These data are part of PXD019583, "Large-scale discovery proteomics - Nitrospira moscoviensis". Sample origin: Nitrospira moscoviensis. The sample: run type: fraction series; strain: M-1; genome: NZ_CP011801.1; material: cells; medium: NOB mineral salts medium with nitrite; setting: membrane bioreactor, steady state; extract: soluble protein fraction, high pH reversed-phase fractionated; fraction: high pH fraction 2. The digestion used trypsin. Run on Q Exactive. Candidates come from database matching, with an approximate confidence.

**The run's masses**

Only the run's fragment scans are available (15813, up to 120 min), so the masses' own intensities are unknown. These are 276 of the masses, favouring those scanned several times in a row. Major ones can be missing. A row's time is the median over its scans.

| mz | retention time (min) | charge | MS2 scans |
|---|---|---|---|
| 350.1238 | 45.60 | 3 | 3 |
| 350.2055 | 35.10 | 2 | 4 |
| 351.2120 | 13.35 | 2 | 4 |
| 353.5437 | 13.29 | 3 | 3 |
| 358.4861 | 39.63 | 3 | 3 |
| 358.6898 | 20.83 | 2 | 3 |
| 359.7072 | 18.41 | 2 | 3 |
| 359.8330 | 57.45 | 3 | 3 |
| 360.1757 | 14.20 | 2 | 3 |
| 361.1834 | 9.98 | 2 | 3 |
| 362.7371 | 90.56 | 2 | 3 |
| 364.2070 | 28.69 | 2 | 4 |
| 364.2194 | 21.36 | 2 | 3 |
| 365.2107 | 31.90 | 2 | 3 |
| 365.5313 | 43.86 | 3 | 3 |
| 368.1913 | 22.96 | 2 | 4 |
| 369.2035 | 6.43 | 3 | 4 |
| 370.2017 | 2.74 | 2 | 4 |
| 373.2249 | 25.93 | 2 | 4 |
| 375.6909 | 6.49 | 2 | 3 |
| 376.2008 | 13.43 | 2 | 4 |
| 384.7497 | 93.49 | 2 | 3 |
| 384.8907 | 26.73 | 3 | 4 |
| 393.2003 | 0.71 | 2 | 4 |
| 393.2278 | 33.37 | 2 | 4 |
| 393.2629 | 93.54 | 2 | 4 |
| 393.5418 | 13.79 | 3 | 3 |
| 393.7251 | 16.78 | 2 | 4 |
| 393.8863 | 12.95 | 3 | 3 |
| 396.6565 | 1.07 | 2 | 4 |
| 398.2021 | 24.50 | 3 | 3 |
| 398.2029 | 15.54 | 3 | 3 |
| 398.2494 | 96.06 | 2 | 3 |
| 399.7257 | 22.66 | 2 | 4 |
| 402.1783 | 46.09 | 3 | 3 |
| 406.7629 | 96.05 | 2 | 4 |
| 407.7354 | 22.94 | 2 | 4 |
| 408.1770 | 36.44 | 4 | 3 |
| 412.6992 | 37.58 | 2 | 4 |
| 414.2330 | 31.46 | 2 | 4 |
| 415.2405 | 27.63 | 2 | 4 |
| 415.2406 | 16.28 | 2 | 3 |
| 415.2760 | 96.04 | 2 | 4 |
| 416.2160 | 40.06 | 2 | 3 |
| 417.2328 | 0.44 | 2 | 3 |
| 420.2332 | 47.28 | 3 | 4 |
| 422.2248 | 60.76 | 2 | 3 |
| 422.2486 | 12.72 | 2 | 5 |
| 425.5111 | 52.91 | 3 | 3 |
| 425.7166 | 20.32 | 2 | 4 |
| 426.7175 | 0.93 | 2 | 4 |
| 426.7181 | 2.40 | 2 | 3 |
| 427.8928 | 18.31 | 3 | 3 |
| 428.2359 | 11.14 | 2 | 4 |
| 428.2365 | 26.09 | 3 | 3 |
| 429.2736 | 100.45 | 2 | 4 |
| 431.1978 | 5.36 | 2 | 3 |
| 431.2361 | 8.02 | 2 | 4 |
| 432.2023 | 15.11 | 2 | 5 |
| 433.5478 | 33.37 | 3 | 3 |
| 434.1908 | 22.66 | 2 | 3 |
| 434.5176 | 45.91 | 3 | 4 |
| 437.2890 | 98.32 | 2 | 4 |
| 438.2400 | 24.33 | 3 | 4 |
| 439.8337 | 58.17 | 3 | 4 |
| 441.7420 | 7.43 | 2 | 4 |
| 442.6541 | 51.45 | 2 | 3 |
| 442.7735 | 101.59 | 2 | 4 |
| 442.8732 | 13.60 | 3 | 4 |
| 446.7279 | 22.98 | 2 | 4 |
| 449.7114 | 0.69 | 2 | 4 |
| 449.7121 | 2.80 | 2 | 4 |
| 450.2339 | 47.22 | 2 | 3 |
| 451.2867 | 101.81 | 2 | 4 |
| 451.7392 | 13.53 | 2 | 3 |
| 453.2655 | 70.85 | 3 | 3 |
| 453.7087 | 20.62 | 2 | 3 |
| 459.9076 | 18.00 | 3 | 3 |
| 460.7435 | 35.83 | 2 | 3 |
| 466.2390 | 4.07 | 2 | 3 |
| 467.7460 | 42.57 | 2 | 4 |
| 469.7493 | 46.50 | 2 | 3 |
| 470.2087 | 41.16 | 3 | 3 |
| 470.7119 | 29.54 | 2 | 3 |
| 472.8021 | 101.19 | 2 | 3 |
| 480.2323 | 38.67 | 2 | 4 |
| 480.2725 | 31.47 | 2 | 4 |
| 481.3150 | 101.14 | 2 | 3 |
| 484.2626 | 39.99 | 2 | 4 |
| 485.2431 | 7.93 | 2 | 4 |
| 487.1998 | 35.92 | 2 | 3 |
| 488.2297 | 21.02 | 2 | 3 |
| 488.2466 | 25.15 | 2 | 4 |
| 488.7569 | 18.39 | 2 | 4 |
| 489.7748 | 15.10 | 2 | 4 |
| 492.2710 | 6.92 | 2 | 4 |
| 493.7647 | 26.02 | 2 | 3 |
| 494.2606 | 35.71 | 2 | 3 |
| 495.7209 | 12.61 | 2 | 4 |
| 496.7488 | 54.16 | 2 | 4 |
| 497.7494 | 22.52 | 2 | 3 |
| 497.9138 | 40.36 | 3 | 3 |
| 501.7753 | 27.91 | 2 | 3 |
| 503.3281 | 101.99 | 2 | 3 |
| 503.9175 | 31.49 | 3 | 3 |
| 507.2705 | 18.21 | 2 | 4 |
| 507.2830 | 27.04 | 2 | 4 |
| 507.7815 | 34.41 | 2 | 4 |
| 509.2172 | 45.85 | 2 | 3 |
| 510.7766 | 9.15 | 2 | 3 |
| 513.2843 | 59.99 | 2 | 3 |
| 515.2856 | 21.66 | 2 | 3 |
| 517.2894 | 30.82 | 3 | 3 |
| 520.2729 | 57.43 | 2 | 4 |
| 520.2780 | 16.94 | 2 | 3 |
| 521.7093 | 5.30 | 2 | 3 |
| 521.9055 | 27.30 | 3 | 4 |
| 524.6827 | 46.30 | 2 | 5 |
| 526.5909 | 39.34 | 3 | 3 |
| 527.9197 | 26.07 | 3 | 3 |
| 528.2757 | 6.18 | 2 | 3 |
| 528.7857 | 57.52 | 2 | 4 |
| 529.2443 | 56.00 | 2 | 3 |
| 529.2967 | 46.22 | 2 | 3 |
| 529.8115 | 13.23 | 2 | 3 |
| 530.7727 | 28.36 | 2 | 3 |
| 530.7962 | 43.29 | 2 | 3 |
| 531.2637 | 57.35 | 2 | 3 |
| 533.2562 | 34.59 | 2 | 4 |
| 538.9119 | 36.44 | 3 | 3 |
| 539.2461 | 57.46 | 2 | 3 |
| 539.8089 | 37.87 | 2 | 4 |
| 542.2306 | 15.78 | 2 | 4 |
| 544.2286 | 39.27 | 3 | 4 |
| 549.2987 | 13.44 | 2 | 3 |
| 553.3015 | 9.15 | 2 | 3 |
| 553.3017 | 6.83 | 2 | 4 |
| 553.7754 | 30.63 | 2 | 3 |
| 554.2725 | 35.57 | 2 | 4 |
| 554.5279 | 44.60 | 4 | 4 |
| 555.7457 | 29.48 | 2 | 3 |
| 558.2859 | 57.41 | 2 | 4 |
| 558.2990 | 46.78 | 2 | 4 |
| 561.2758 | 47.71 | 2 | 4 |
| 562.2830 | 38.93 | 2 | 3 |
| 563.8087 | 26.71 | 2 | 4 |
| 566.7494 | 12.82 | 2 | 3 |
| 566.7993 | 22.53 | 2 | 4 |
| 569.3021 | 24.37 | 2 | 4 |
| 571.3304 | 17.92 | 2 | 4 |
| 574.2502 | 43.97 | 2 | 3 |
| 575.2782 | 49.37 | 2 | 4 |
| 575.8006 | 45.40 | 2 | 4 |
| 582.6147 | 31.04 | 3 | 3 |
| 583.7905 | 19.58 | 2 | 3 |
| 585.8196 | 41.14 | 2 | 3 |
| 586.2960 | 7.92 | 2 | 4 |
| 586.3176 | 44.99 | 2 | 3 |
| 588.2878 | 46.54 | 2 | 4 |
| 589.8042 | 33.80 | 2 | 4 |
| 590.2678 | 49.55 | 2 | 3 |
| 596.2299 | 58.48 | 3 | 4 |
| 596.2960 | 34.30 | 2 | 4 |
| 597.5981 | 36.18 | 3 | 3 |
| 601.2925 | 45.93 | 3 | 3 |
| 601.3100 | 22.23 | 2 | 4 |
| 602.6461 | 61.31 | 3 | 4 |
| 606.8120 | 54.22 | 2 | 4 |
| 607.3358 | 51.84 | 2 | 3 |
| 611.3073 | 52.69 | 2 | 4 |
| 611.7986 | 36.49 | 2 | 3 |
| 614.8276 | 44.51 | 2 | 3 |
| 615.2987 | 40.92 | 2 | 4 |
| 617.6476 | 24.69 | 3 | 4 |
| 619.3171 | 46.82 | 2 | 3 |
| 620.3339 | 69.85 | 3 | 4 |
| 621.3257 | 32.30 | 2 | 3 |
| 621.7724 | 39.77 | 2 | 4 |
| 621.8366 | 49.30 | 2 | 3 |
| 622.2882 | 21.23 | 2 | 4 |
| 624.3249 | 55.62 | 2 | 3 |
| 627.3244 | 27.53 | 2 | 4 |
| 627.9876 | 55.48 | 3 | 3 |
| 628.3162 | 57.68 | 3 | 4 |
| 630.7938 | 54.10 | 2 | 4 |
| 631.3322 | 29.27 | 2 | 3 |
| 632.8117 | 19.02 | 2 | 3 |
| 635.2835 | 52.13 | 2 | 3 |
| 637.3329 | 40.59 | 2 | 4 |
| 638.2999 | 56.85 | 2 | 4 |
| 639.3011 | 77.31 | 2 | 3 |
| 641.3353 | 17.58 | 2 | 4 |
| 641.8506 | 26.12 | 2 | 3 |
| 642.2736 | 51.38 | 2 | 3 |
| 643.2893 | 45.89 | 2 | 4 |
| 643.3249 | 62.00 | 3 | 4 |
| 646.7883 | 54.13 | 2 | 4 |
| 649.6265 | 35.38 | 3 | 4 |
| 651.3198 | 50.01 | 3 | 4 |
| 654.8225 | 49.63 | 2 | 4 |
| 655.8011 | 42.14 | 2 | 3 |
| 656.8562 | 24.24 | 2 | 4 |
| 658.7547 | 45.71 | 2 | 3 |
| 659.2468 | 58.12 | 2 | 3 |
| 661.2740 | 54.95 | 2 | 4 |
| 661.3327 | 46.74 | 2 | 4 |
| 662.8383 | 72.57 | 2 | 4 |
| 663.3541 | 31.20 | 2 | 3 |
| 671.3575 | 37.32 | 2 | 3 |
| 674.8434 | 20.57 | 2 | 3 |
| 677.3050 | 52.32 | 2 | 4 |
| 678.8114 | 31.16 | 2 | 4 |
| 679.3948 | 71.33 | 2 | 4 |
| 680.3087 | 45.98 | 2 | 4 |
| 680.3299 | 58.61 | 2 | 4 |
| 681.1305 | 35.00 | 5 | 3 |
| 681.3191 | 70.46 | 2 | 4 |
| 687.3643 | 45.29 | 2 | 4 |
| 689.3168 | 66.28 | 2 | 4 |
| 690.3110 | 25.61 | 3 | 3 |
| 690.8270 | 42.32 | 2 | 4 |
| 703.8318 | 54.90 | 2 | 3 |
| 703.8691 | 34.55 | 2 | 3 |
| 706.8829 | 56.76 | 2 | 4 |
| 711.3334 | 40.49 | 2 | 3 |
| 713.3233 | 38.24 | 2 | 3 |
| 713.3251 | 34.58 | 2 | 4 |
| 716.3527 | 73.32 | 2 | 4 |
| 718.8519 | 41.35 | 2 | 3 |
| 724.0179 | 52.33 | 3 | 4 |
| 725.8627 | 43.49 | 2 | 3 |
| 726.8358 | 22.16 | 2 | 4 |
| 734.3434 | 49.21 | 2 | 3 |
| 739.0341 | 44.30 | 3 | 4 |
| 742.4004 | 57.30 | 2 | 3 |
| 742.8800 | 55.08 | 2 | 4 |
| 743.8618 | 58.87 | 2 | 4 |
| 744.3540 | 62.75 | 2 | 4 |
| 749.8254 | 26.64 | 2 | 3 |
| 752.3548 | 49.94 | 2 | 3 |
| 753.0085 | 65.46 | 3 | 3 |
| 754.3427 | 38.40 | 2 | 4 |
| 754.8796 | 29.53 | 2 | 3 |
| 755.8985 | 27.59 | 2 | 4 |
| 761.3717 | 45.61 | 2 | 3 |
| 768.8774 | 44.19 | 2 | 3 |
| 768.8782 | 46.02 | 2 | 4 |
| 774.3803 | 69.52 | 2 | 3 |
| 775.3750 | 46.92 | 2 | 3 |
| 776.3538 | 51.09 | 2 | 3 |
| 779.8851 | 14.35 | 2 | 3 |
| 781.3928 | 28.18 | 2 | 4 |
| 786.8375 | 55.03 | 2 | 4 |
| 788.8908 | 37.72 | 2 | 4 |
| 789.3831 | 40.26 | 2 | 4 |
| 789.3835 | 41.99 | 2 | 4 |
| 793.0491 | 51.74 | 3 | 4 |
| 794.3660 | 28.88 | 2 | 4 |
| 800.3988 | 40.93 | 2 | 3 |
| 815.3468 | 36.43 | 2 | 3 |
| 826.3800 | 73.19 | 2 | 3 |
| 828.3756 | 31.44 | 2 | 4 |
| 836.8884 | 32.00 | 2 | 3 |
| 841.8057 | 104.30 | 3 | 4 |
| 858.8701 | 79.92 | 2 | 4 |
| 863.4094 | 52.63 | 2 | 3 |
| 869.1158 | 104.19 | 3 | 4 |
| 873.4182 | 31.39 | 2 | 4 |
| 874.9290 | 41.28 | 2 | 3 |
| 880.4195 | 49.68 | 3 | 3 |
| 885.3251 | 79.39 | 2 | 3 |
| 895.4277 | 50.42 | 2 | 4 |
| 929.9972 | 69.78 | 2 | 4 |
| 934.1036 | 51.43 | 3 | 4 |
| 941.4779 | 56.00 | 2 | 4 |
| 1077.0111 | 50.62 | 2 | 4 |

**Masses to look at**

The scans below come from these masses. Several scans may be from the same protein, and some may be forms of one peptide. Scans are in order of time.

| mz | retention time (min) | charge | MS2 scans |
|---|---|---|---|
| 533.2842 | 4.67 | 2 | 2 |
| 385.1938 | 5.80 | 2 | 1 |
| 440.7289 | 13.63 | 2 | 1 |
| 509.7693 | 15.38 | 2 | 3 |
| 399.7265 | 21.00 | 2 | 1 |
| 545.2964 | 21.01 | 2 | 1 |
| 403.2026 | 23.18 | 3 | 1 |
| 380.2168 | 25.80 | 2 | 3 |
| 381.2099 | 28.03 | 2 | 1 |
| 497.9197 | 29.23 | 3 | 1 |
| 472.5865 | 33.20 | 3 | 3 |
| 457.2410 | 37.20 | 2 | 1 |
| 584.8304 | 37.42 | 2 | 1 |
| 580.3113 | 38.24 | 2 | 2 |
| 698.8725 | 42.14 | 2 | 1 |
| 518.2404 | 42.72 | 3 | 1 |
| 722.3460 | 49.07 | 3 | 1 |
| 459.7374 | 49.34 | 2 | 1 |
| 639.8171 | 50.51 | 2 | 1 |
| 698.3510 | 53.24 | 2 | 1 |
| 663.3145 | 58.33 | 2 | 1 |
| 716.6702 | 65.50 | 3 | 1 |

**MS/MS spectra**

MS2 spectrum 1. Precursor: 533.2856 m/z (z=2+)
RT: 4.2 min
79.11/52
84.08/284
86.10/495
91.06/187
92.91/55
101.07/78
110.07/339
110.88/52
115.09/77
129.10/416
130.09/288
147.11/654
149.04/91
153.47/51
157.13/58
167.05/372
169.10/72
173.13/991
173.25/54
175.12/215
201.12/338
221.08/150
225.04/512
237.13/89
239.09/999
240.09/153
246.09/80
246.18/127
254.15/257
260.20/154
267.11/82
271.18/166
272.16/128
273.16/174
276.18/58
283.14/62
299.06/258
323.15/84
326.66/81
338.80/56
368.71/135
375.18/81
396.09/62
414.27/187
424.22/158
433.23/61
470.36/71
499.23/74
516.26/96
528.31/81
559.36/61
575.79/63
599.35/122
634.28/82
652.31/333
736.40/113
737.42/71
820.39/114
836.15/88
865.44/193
Best match: TVEHANPAVK, probability 99%
Source protein: Putative Cytochrome c biogenesis protein, ResB-like (NITMOv2_0705, A0A0K2G842)
Marked peaks: immonium K-NH3 (84.08), immonium H (110.07), y1-H2O+ (129.10), y1-NH3+ (130.09), y1+ (147.11), a2+ (173.13), b2+ (201.12), y2+ (246.18), ANP internal (283.14), HAN internal (323.15), b6++ (326.66), y7++ (368.71), b7++ (375.18), y4+ (414.27), y8-H2O++ (424.22), y8++ (433.23), y5+ (528.31), y6+ (599.35), b6+ (652.31), y7+ (736.40), b8+ (820.39)

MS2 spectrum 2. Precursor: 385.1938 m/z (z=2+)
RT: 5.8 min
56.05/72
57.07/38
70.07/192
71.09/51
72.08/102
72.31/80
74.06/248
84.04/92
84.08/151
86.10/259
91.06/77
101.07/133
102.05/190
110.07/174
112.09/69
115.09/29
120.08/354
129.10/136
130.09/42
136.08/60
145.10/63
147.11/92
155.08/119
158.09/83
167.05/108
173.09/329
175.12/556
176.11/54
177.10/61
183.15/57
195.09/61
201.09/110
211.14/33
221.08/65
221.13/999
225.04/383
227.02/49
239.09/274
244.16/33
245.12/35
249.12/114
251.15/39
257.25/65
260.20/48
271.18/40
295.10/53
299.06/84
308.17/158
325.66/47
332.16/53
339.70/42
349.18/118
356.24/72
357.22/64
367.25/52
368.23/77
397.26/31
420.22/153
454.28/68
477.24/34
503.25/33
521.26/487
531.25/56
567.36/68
Best match: TFTASSR, probability 98%
Source protein: LCCL domain-containing protein (NITMOv2_4098, A0A0K2GHQ8)
Marked peaks: a1+ (74.06), immonium R-NH3 (112.09), immonium F (120.08), TA-CO internal (145.10), TA-H2O internal (155.08), y1-NH3+ (158.09), TA internal (173.09), y1+ (175.12), a2+ (221.13), y2-NH3+ (245.12), b2+ (249.12), y6-H2O++ (325.66), b3-H2O+ (332.16), y3+ (349.18), y4+ (420.22), y5-H2O+ (503.25), y5+ (521.26)

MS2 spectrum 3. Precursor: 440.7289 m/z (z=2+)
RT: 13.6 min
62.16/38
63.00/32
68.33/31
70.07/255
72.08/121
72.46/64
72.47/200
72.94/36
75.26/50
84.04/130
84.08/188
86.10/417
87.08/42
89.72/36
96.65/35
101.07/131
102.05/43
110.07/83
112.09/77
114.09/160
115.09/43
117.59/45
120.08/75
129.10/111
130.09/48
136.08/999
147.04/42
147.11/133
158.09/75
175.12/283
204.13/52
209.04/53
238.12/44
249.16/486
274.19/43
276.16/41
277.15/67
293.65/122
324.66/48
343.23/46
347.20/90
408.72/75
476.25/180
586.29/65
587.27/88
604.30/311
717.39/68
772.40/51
Best match: YLQEATR, probability 99%
Source protein: Carbamoyltransferase (NITMOv2_3683, A0A0K2GGI8)
Marked peaks: immonium E-H2O (84.04), immonium L/I (86.10), immonium Q (101.07), immonium E (102.05), immonium R-NH3 (112.09), immonium Y (136.08), y1-NH3+ (158.09), y1+ (175.12), a2+ (249.16), y2+ (276.16), b2+ (277.15), y5-H2O++ (293.65), y3+ (347.20), y4+ (476.25), y5-H2O+ (586.29), b5-H2O+ (587.27), y5+ (604.30), y6+ (717.39)

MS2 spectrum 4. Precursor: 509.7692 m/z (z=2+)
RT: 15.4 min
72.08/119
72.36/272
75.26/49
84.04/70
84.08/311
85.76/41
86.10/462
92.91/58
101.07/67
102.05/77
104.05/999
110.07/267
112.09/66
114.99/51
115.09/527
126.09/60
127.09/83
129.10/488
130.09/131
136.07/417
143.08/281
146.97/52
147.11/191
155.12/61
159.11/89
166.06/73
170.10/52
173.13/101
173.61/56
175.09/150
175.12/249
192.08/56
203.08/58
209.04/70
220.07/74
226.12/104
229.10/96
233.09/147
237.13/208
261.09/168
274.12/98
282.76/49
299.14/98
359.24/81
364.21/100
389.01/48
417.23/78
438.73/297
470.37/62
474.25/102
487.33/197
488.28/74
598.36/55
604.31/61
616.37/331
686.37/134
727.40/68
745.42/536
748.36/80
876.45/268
Best match: AAMEEALRK, probability 99%
Source protein: (Glutamate-ammonia-ligase) adenylyltransferase, subunit B (glnEb, A0A0K2G9U0)
Marked peaks: immonium E-H2O (84.04), immonium K-NH3 (84.08), immonium L/I (86.10), immonium E (102.05), immonium M (104.05), immonium R-NH3 (112.09), a2+ (115.09), y1-H2O+ (129.10), y1-NH3+ (130.09), b2+ (143.08), y1+ (147.11), AM-CO internal (175.09), AM internal (203.08), ME-CO internal (233.09), ME internal (261.09), b3+ (274.12), y6-H2O++ (364.21), y7++ (438.73), y8++ (474.25), y4+ (487.33), y5-H2O+ (598.36), y5+ (616.37), y6-H2O+ (727.40), y6+ (745.42), y7+ (876.45)

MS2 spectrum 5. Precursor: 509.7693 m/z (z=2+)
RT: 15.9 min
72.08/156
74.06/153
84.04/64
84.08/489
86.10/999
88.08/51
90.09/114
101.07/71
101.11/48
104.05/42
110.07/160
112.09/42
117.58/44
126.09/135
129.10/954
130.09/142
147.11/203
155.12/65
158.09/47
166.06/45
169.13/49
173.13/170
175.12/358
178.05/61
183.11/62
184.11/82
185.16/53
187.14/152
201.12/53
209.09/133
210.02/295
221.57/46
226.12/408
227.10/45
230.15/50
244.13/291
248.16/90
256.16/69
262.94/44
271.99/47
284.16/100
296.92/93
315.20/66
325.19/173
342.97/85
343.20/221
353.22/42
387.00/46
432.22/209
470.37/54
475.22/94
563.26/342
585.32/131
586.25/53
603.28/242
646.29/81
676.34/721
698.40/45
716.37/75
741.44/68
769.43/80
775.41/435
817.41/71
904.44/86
Best match: DKVLMGAER, probability 99%
Source protein: ATP-dependent zinc metalloprotease FtsH (ftsH, A0A0K2GB75)
Marked peaks: immonium V (72.08), immonium E-H2O (84.04), immonium K-NH3 (84.08), immonium L/I (86.10), immonium K (101.11), immonium M (104.05), immonium R-NH3 (112.09), y1-NH3+ (158.09), y1+ (175.12), b2-H2O+ (226.12), b2-NH3+ (227.10), b2+ (244.13), a3+ (315.20), b3-H2O+ (325.19), b3+ (343.20), y4+ (432.22), y5+ (563.26), y6+ (676.34), y7+ (775.41)

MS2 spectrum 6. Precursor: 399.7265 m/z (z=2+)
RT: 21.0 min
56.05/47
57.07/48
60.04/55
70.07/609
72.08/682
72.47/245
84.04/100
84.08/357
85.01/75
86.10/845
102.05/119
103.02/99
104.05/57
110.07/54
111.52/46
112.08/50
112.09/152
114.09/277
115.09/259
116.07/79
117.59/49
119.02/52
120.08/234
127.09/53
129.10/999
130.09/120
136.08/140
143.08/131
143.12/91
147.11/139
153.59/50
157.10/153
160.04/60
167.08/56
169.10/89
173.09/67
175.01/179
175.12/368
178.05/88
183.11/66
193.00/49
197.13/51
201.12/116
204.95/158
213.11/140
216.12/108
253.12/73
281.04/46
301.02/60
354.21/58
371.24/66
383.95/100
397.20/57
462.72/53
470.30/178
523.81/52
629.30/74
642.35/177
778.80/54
Best match: GVGDVPVR, probability 50%
Source protein: Secreted protein (NITMOv2_4759, A0A0K2GJJ5), if the peptide is right
Marked peaks: immonium P (70.07), immonium V (72.08), immonium R-NH3 (112.09), a2+ (129.10), b2+ (157.10), y1+ (175.12), y3-NH3+ (354.21), y3+ (371.24), y4+ (470.30), y6+ (642.35)

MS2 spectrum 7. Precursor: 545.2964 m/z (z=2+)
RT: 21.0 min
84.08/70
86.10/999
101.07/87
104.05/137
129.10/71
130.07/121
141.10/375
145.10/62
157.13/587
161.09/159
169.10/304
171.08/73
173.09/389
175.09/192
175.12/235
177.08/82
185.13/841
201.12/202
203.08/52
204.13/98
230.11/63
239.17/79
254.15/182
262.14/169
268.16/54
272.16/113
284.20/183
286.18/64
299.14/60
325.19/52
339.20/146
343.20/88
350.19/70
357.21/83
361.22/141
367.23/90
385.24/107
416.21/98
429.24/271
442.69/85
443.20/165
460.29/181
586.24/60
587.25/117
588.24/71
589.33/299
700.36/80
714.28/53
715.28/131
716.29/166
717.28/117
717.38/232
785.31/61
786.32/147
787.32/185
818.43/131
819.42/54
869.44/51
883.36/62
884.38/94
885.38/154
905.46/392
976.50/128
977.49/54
Best match: LASTQEVVSR, probability 99%
Source protein: Putative Peptidase M16 (NITMOv2_4602, A0A0K2GJE6)
Marked peaks: immonium L/I (86.10), immonium Q (101.07), a2+ (157.13), y1+ (175.12), b2+ (185.13), TQ internal (230.11), b3-H2O+ (254.15), VVS-H2O internal (268.16), b3+ (272.16), VVS internal (286.18), y6-H2O++ (350.19), y3+ (361.22), y4+ (460.29), y5+ (589.33), y6-NH3+ (700.36), y6+ (717.38), y7+ (818.43), y8+ (905.46), y9+ (976.50)

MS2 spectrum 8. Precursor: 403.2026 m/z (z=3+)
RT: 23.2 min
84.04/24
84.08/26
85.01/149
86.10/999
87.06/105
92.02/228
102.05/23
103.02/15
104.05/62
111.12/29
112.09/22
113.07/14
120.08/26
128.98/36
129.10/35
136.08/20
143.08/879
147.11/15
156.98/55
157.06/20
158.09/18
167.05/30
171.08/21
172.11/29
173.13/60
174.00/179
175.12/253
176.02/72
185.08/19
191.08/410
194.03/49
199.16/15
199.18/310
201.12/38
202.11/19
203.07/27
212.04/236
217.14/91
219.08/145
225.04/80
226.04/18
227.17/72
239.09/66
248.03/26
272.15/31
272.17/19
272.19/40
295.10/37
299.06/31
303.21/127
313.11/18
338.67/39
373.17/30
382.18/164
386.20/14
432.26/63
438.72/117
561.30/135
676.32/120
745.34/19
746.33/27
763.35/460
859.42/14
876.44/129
Best match: SMILSDEEKR, probability 99%
Source protein: ATP-dependent zinc metalloprotease FtsH (ftsH, A0A0K2GB75)
Marked peaks: immonium E-H2O (84.04), immonium K-NH3 (84.08), immonium L/I (86.10), immonium E (102.05), immonium M (104.05), immonium R-NH3 (112.09), y1-NH3+ (158.09), LS-CO internal (173.13), y1+ (175.12), a2+ (191.08), IL-CO internal (199.18), LS internal (201.12), SD internal (203.07), b2+ (219.08), IL internal (227.17), y4-H2O++ (272.15), y2+ (303.21), y5++ (338.67), y6-H2O++ (373.17), y6++ (382.18), y3+ (432.26), y7++ (438.72), y4+ (561.30), y5+ (676.32), y6-H2O+ (745.34), y6-NH3+ (746.33), y6+ (763.35), y7-NH3+ (859.42), y7+ (876.44)

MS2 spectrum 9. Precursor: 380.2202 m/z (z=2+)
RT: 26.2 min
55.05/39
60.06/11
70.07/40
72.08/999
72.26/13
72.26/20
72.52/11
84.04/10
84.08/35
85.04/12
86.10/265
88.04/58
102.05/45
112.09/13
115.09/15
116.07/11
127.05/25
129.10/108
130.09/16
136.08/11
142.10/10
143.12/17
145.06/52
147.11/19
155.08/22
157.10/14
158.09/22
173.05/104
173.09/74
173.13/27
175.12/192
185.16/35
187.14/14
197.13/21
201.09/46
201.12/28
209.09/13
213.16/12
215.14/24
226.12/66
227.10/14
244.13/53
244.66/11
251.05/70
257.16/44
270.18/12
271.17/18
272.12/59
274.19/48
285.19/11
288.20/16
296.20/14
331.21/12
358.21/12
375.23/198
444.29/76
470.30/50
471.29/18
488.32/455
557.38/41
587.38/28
Best match: SDLGVIR, probability 90%
Source protein: D-alanine-D-alanine ligase (ddlA, A0A0K2G793)
Marked peaks: immonium V (72.08), immonium L/I (86.10), immonium D (88.04), immonium R-NH3 (112.09), GV-CO internal (129.10), GV internal (157.10), y1-NH3+ (158.09), y1+ (175.12), VI-CO internal (185.16), VI internal (213.16), LGV internal (270.18), y2-NH3+ (271.17), y2+ (288.20), y4+ (444.29), y5+ (557.38)

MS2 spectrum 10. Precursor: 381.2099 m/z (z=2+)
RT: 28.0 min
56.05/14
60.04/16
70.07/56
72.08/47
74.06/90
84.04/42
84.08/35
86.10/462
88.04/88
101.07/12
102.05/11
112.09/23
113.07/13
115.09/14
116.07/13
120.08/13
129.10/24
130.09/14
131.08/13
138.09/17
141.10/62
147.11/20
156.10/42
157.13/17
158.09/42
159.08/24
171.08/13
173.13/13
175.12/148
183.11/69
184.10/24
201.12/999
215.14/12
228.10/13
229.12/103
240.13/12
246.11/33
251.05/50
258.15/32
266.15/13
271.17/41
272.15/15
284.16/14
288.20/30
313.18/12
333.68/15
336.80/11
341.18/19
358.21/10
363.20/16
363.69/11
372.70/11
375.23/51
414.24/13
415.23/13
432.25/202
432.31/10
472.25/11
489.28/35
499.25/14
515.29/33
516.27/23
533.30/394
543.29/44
Best match: DLTGSLR, probability 99%
Source protein: Uncharacterized protein (NITMOv2_1180, A0A0K2G9G2)
Marked peaks: immonium S (60.04), immonium T (74.06), immonium L/I (86.10), a1+ (88.04), immonium R-NH3 (112.09), TG-CO internal (131.08), y1-NH3+ (158.09), TG internal (159.08), y1+ (175.12), a2+ (201.12), LT internal (215.14), TGS-H2O internal (228.10), b2+ (229.12), TGS internal (246.11), y5-H2O++ (258.15), y2-NH3+ (271.17), y2+ (288.20), y3-NH3+ (358.21), y3+ (375.23), y4-H2O+ (414.24), y4-NH3+ (415.23), y4+ (432.25), y5-H2O+ (515.29), y5-NH3+ (516.27), y5+ (533.30)

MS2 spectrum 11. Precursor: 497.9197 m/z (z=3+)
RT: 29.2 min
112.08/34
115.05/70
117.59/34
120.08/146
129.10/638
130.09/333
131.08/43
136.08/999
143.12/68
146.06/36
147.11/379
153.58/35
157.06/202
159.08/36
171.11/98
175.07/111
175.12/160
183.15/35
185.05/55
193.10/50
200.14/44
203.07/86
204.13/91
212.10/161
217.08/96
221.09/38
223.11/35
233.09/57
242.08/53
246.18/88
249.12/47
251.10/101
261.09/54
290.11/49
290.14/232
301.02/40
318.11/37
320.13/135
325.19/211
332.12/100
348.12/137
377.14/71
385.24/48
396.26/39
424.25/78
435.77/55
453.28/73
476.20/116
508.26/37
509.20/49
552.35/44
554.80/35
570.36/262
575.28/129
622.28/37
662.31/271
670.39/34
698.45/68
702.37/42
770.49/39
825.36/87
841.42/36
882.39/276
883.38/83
Best match: unassigned

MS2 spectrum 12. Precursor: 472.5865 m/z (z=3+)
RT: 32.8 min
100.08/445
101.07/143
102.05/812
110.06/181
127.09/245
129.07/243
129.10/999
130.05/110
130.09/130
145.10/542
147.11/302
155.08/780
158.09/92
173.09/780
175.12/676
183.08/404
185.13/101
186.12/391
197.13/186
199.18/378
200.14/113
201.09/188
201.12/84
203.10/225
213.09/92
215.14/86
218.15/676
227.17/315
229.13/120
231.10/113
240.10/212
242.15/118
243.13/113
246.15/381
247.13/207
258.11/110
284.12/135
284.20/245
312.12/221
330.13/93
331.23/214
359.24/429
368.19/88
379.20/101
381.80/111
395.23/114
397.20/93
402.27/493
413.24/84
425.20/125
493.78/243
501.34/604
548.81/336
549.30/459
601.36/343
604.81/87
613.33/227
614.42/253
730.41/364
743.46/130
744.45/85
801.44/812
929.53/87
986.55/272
Best match: ATEQGKAEELLAR, probability 99%
Source protein: Putative Monoheme cytochrome c (NITMOv2_0733, A0A0K2G8I5)
Marked peaks: immonium Q (101.07), immonium E (102.05), a2+ (145.10), b2-H2O+ (155.08), y1-NH3+ (158.09), b2+ (173.09), y1+ (175.12), y2-NH3+ (229.13), y2+ (246.15), b3-H2O+ (284.12), y3+ (359.24), y9++ (493.78), y10-H2O++ (548.81), y10-NH3++ (549.30), y5+ (601.36), y11-H2O++ (613.33), y6+ (730.41), y7+ (801.44), y8+ (929.53), y9+ (986.55)
Probable co-eluting peptide: EAEIVAIAK [z=2] - y1+ (147.11), b2+ (201.09), y2+ (218.15), b3+ (330.13), y3+ (331.23), y4+ (402.27), y5+ (501.34), y6+ (614.42), y7+ (743.46)

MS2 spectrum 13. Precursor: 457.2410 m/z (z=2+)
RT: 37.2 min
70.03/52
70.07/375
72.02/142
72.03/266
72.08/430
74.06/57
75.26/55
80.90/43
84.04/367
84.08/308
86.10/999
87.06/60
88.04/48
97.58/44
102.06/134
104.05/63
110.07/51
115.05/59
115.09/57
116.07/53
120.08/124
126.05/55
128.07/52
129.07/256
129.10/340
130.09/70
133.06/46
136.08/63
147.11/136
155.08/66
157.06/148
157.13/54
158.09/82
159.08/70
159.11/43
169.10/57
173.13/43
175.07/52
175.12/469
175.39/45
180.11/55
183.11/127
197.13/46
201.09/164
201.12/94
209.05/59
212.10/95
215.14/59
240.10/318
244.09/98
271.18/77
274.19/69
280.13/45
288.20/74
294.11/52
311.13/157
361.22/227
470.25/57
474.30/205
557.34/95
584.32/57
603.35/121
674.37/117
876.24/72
Best match: [Gln->pyro-Glu]-QQAELSVR, probability 90%
Source protein: Putative Cytochrome c biogenesis protein, ResB-like (NITMOv2_0705, A0A0K2G842)
Marked peaks: immonium V (72.08), a1+ (84.04), immonium L/I (86.10), immonium E (102.06), y1-NH3+ (158.09), LS-CO internal (173.13), y1+ (175.12), LS-H2O internal (183.11), AE internal (201.09), LS internal (201.12), a2+ (212.10), b2+ (240.10), y2+ (274.19), b3-NH3+ (294.11), b3+ (311.13), y3+ (361.22), y4+ (474.30), y5+ (603.35), y6+ (674.37)

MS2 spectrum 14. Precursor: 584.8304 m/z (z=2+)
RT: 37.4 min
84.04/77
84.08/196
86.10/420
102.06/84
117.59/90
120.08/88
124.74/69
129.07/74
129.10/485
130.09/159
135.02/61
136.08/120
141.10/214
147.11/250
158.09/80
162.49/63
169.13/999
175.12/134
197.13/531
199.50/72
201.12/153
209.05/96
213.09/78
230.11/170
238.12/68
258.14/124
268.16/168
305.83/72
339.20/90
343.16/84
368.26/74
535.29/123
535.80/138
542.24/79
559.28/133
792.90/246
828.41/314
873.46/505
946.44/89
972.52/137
Best match: VPVAANVELEK, probability 90%
Source protein: ATP-dependent zinc metalloprotease FtsH (ftsH, A0A0K2GB75)
Marked peaks: immonium E-H2O (84.04), immonium K-NH3 (84.08), immonium L/I (86.10), immonium E (102.06), y1-H2O+ (129.10), y1-NH3+ (130.09), y1+ (147.11), a2+ (169.13), b2+ (197.13), y2-H2O+ (258.14), PVA internal (268.16), NVE internal (343.16), y10++ (535.29), y10++ isotope (535.80), y8+ (873.46), y9+ (972.52)

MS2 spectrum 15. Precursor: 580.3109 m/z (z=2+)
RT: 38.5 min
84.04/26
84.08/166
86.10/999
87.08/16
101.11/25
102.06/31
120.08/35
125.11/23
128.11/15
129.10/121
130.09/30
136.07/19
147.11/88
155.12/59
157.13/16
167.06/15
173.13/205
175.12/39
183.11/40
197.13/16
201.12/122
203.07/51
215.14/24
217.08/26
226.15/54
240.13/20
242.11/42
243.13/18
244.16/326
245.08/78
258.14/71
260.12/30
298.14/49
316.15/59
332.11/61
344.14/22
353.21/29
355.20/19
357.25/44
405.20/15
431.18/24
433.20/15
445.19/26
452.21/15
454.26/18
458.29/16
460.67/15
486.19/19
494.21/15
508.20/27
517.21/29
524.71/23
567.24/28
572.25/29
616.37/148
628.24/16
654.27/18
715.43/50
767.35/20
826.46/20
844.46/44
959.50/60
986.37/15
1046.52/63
Best match: LSDEVGTTLPK, probability 99%
Source protein: Ribonuclease (rnhC, A0A0K2G8L7)
Marked peaks: immonium E-H2O (84.04), immonium K-NH3 (84.08), immonium L/I (86.10), immonium K (101.11), immonium E (102.06), y1-H2O+ (129.10), y1-NH3+ (130.09), y1+ (147.11), a2+ (173.13), b2-H2O+ (183.11), TL-H2O internal (197.13), b2+ (201.12), SD internal (203.07), TL internal (215.14), DE-CO internal (217.08), y2-H2O+ (226.15), VGT-H2O internal (240.13), GTT-H2O internal (242.11), y2+ (244.16), DE internal (245.08), VGT internal (258.14), GTT internal (260.12), b3-H2O+ (298.14), b3+ (316.15), SDE internal (332.11), DEV internal (344.14), y3+ (357.25), SDEV internal (431.18), b4+ (445.19), y4+ (458.29), y6+ (616.37), y7+ (715.43), y8-H2O+ (826.46), y8+ (844.46), y9+ (959.50), y10+ (1046.52)

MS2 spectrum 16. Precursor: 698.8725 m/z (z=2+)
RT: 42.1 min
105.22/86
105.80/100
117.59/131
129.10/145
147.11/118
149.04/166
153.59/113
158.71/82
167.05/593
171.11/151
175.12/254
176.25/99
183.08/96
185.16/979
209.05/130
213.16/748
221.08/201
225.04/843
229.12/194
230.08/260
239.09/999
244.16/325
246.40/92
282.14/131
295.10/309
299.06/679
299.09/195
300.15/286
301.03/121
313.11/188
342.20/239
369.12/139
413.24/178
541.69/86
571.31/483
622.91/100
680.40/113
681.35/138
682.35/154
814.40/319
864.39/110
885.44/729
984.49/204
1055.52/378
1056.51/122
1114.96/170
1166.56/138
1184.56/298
Best match: LVEAVADQPGIER, probability 99%
Source protein: tRNA-2-methylthio-N(6)-dimethylallyladenosine synthase (miaB, A0A0K2GCN9)
Marked peaks: y1+ (175.12), a2+ (185.16), b2+ (213.16), VEA-H2O internal (282.14), VEA internal (300.15), b3+ (342.20), b4+ (413.24), y5+ (571.31), y6-NH3+ (682.35), y7+ (814.40), y8+ (885.44), y11-H2O+ (1166.56)

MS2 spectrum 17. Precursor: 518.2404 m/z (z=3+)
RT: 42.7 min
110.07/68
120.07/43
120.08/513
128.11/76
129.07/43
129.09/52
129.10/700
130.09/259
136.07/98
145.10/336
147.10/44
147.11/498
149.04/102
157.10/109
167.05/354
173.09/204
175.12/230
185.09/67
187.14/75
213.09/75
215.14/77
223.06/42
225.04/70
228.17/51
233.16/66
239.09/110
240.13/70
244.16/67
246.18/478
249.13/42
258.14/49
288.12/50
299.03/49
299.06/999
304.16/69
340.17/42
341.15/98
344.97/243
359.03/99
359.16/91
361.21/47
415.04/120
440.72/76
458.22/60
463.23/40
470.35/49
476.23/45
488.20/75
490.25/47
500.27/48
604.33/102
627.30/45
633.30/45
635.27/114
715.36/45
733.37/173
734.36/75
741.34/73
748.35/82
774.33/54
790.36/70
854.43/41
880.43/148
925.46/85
Best match: TADPDQALNHWER, probability 99%
Source protein: (Glutamate-ammonia-ligase) adenylyltransferase, subunit B (glnEb, A0A0K2G9U0)
Marked peaks: immonium H (110.07), a2+ (145.10), b2+ (173.09), y1+ (175.12), b3+ (288.12), y2+ (304.16), y7++ (463.23), y3+ (490.25), y4+ (627.30), y10++ (633.30), y5+ (741.34), y6+ (854.43), y7+ (925.46)

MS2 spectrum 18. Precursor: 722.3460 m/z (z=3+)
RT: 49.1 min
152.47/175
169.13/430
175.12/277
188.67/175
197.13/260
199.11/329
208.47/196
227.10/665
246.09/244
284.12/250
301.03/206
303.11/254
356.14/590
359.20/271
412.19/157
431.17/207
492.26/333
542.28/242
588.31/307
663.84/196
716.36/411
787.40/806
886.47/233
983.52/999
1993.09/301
Best match: MNGQPDALPEEPVAQQTSPR, probability 99%
Source protein: Putative Cytochrome c biogenesis protein, ResB-like (NITMOv2_0705, A0A0K2G842)
Marked peaks: PV-CO internal (169.13), y1+ (175.12), PV internal (197.13), PE-CO internal (199.11), PE internal (227.10), b2+ (246.09), PDA internal (284.12), b3+ (303.11), PEE internal (356.14), y3+ (359.20), b4+ (431.17), y9++ (492.26), y5+ (588.31), y6+ (716.36), y7+ (787.40), y8+ (886.47), y9+ (983.52)

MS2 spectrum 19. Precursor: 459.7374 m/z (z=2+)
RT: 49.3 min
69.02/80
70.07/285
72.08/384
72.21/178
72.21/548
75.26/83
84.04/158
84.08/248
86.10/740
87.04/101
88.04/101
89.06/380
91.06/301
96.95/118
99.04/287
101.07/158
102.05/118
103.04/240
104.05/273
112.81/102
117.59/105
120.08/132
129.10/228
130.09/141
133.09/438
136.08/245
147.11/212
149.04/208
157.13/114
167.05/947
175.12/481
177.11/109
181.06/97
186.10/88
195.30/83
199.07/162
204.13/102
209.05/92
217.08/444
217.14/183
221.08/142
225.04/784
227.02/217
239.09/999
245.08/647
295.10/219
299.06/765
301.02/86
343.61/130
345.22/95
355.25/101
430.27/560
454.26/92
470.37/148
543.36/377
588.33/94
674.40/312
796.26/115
Best match: DEMLAALR, probability 95%
Source protein: Putative Peptidase M16 (NITMOv2_4602, A0A0K2GJE6)
Marked peaks: immonium E-H2O (84.04), immonium L/I (86.10), a1+ (88.04), immonium E (102.05), immonium M (104.05), y1+ (175.12), a2+ (217.08), b2+ (245.08), y4+ (430.27), y5+ (543.36), y6+ (674.40)

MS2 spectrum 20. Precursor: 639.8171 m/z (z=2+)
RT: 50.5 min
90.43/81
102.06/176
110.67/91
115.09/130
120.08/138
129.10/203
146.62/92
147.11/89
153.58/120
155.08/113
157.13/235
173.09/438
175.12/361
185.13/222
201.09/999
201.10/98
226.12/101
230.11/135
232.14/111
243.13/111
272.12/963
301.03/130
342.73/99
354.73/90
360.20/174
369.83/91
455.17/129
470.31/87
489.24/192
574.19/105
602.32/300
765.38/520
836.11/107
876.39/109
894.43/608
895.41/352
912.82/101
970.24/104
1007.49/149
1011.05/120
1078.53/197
Best match: AEALEYIEQGR, probability 99%
Source protein: histidine kinase (NITMOv2_3234, A0A0K2GFK1)
Marked peaks: immonium E (102.06), AL-CO internal (157.13), a2+ (173.09), y1+ (175.12), AL internal (185.13), b2+ (201.09), y2+ (232.14), LE internal (243.13), b3+ (272.12), y3+ (360.20), y4+ (489.24), y5+ (602.32), y6+ (765.38), y7+ (894.43)

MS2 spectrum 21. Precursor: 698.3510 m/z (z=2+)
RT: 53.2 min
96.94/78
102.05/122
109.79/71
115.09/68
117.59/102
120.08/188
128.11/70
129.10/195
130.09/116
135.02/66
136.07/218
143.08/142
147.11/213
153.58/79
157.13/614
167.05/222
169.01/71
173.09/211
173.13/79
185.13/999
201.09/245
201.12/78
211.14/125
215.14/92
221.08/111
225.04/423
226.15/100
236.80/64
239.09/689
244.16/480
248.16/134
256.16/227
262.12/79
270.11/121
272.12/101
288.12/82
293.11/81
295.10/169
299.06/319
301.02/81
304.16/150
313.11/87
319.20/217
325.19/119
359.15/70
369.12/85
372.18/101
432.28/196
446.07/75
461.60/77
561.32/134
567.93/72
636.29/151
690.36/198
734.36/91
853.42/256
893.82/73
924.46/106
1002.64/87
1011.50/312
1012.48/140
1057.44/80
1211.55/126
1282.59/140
Best match: LAAESAYEEIATK, probability 99%
Source protein: histidine kinase (NITMOv2_1523, A0A0K2GAI2)
Marked peaks: immonium E (102.05), y1-H2O+ (129.10), y1-NH3+ (130.09), immonium Y (136.07), y1+ (147.11), a2+ (157.13), b2+ (185.13), y2+ (248.16), b3+ (256.16), AES-H2O internal (270.11), AAE internal (272.12), AES internal (288.12), y3+ (319.20), AAES internal (359.15), EEI internal (372.18), y4+ (432.28), y5+ (561.32), y6+ (690.36), y7+ (853.42), y8+ (924.46), y9+ (1011.50), y12+ (1282.59)

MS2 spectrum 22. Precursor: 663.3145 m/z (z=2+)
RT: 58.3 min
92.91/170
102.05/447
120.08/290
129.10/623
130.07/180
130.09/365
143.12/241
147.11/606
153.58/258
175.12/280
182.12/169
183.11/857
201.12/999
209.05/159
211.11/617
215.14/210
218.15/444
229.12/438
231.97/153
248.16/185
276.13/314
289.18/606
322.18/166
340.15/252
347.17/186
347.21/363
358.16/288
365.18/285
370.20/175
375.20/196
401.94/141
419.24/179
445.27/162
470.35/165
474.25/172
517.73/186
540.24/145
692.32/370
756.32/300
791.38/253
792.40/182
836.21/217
Best match: EVEIVDFEM[Oxidation]AK, probability 99%
Source protein: ATP-dependent zinc metalloprotease FtsH (ftsH, A0A0K2GB75)
Marked peaks: a1+ (102.05), immonium F (120.08), y1-H2O+ (129.10), y1-NH3+ (130.09), y1+ (147.11), a2+ (201.12), b2-H2O+ (211.11), y2+ (218.15), b2+ (229.12), b3-H2O+ (340.15), b3+ (358.16), y3+ (365.18), y6-CH4SO+ (692.32), y6+ (756.32)

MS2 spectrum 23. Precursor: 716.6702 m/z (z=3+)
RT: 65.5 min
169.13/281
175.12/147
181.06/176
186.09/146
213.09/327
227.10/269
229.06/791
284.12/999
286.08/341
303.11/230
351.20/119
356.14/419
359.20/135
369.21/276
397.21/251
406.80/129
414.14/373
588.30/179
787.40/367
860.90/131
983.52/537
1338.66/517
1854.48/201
Best match: MN[Ammonia-loss]GQPDALPEEPVAQQTSPR, probability 35%
Source protein: Putative Cytochrome c biogenesis protein, ResB-like (NITMOv2_0705, A0A0K2G842), if the peptide is right
Marked peaks: y1+ (175.12), GQ internal (186.09), PD internal (213.09), PE internal (227.10), b2+ (229.06), PDA internal (284.12), b3+ (286.08), PEE internal (356.14), y3+ (359.20), PDAL internal (397.21), b4+ (414.14), y5+ (588.30), y7+ (787.40), y9+ (983.52), y12+ (1338.66)

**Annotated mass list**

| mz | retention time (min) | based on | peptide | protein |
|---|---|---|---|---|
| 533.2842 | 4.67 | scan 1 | TVEHANPAVK | Putative Cytochrome c biogenesis protein, ResB-like (A0A0K2G842) |
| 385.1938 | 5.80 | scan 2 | TFTASSR | LCCL domain-containing protein (A0A0K2GHQ8) |
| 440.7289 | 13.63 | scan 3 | YLQEATR | Carbamoyltransferase (A0A0K2GGI8) |
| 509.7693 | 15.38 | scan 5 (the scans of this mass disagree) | DKVLMGAER | ftsH |
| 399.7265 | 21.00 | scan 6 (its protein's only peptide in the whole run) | GVGDVPVR (only a guess) | Secreted protein (A0A0K2GJJ5), if the peptide is right (rests on one peptide) |
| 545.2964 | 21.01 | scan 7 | LASTQEVVSR | Putative Peptidase M16 (A0A0K2GJE6) |
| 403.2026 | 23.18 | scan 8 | SMILSDEEKR | ftsH |
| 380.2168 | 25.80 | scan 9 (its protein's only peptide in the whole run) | SDLGVIR | ddlA (rests on one peptide) |
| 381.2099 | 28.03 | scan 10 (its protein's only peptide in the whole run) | DLTGSLR | Uncharacterized protein (A0A0K2G9G2) (rests on one peptide) |
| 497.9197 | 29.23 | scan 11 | unknown | - |
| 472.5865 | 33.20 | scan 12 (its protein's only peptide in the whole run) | ATEQGKAEELLAR | Putative Monoheme cytochrome c (A0A0K2G8I5) (rests on one peptide) |
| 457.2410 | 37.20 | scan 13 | [Gln->pyro-Glu]-QQAELSVR | Putative Cytochrome c biogenesis protein, ResB-like (A0A0K2G842) |
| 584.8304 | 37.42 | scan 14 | VPVAANVELEK | ftsH |
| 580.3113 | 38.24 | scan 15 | LSDEVGTTLPK | rnhC |
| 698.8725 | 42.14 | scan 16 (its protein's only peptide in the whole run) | LVEAVADQPGIER | miaB (rests on one peptide) |
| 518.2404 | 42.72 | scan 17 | TADPDQALNHWER | glnEb |
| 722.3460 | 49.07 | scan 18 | MNGQPDALPEEPVAQQTSPR | Putative Cytochrome c biogenesis protein, ResB-like (A0A0K2G842) |
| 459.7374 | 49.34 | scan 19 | DEMLAALR | Putative Peptidase M16 (A0A0K2GJE6) |
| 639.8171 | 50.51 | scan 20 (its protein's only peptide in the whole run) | AEALEYIEQGR | histidine kinase (A0A0K2GFK1) (rests on one peptide) |
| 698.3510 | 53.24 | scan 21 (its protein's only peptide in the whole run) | LAAESAYEEIATK | histidine kinase (A0A0K2GAI2) (rests on one peptide) |
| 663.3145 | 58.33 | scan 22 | EVEIVDFEM[Oxidation]AK | ftsH |
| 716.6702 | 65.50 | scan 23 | MN[Ammonia-loss]GQPDALPEEPVAQQTSPR (only a guess) | Putative Cytochrome c biogenesis protein, ResB-like (A0A0K2G842), if the peptide is right |

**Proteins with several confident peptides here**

- Scans 1, 13 and 18: 3 peptides of Putative Cytochrome c biogenesis protein, ResB-like (NITMOv2_0705, A0A0K2G842). These scans cover residues 1-20, 135-142 and 348-357 of its 478 residues. Scan 23 may belong here too.
- Scans 4 and 17: 2 peptides of (Glutamate-ammonia-ligase) adenylyltransferase, subunit B (glnEb, A0A0K2G9U0). These scans cover residues 85-97 and 158-166 of its 574 residues.
- Scans 5, 8, 14 and 22: 4 peptides of ATP-dependent zinc metalloprotease FtsH (ftsH, A0A0K2GB75). These scans cover residues 340-350, 381-400 and 402-411 of its 603 residues.
- Scans 7 and 19: 2 peptides of Putative Peptidase M16 (NITMOv2_4602, A0A0K2GJE6). These scans cover residues 252-259 and 369-378 of its 492 residues.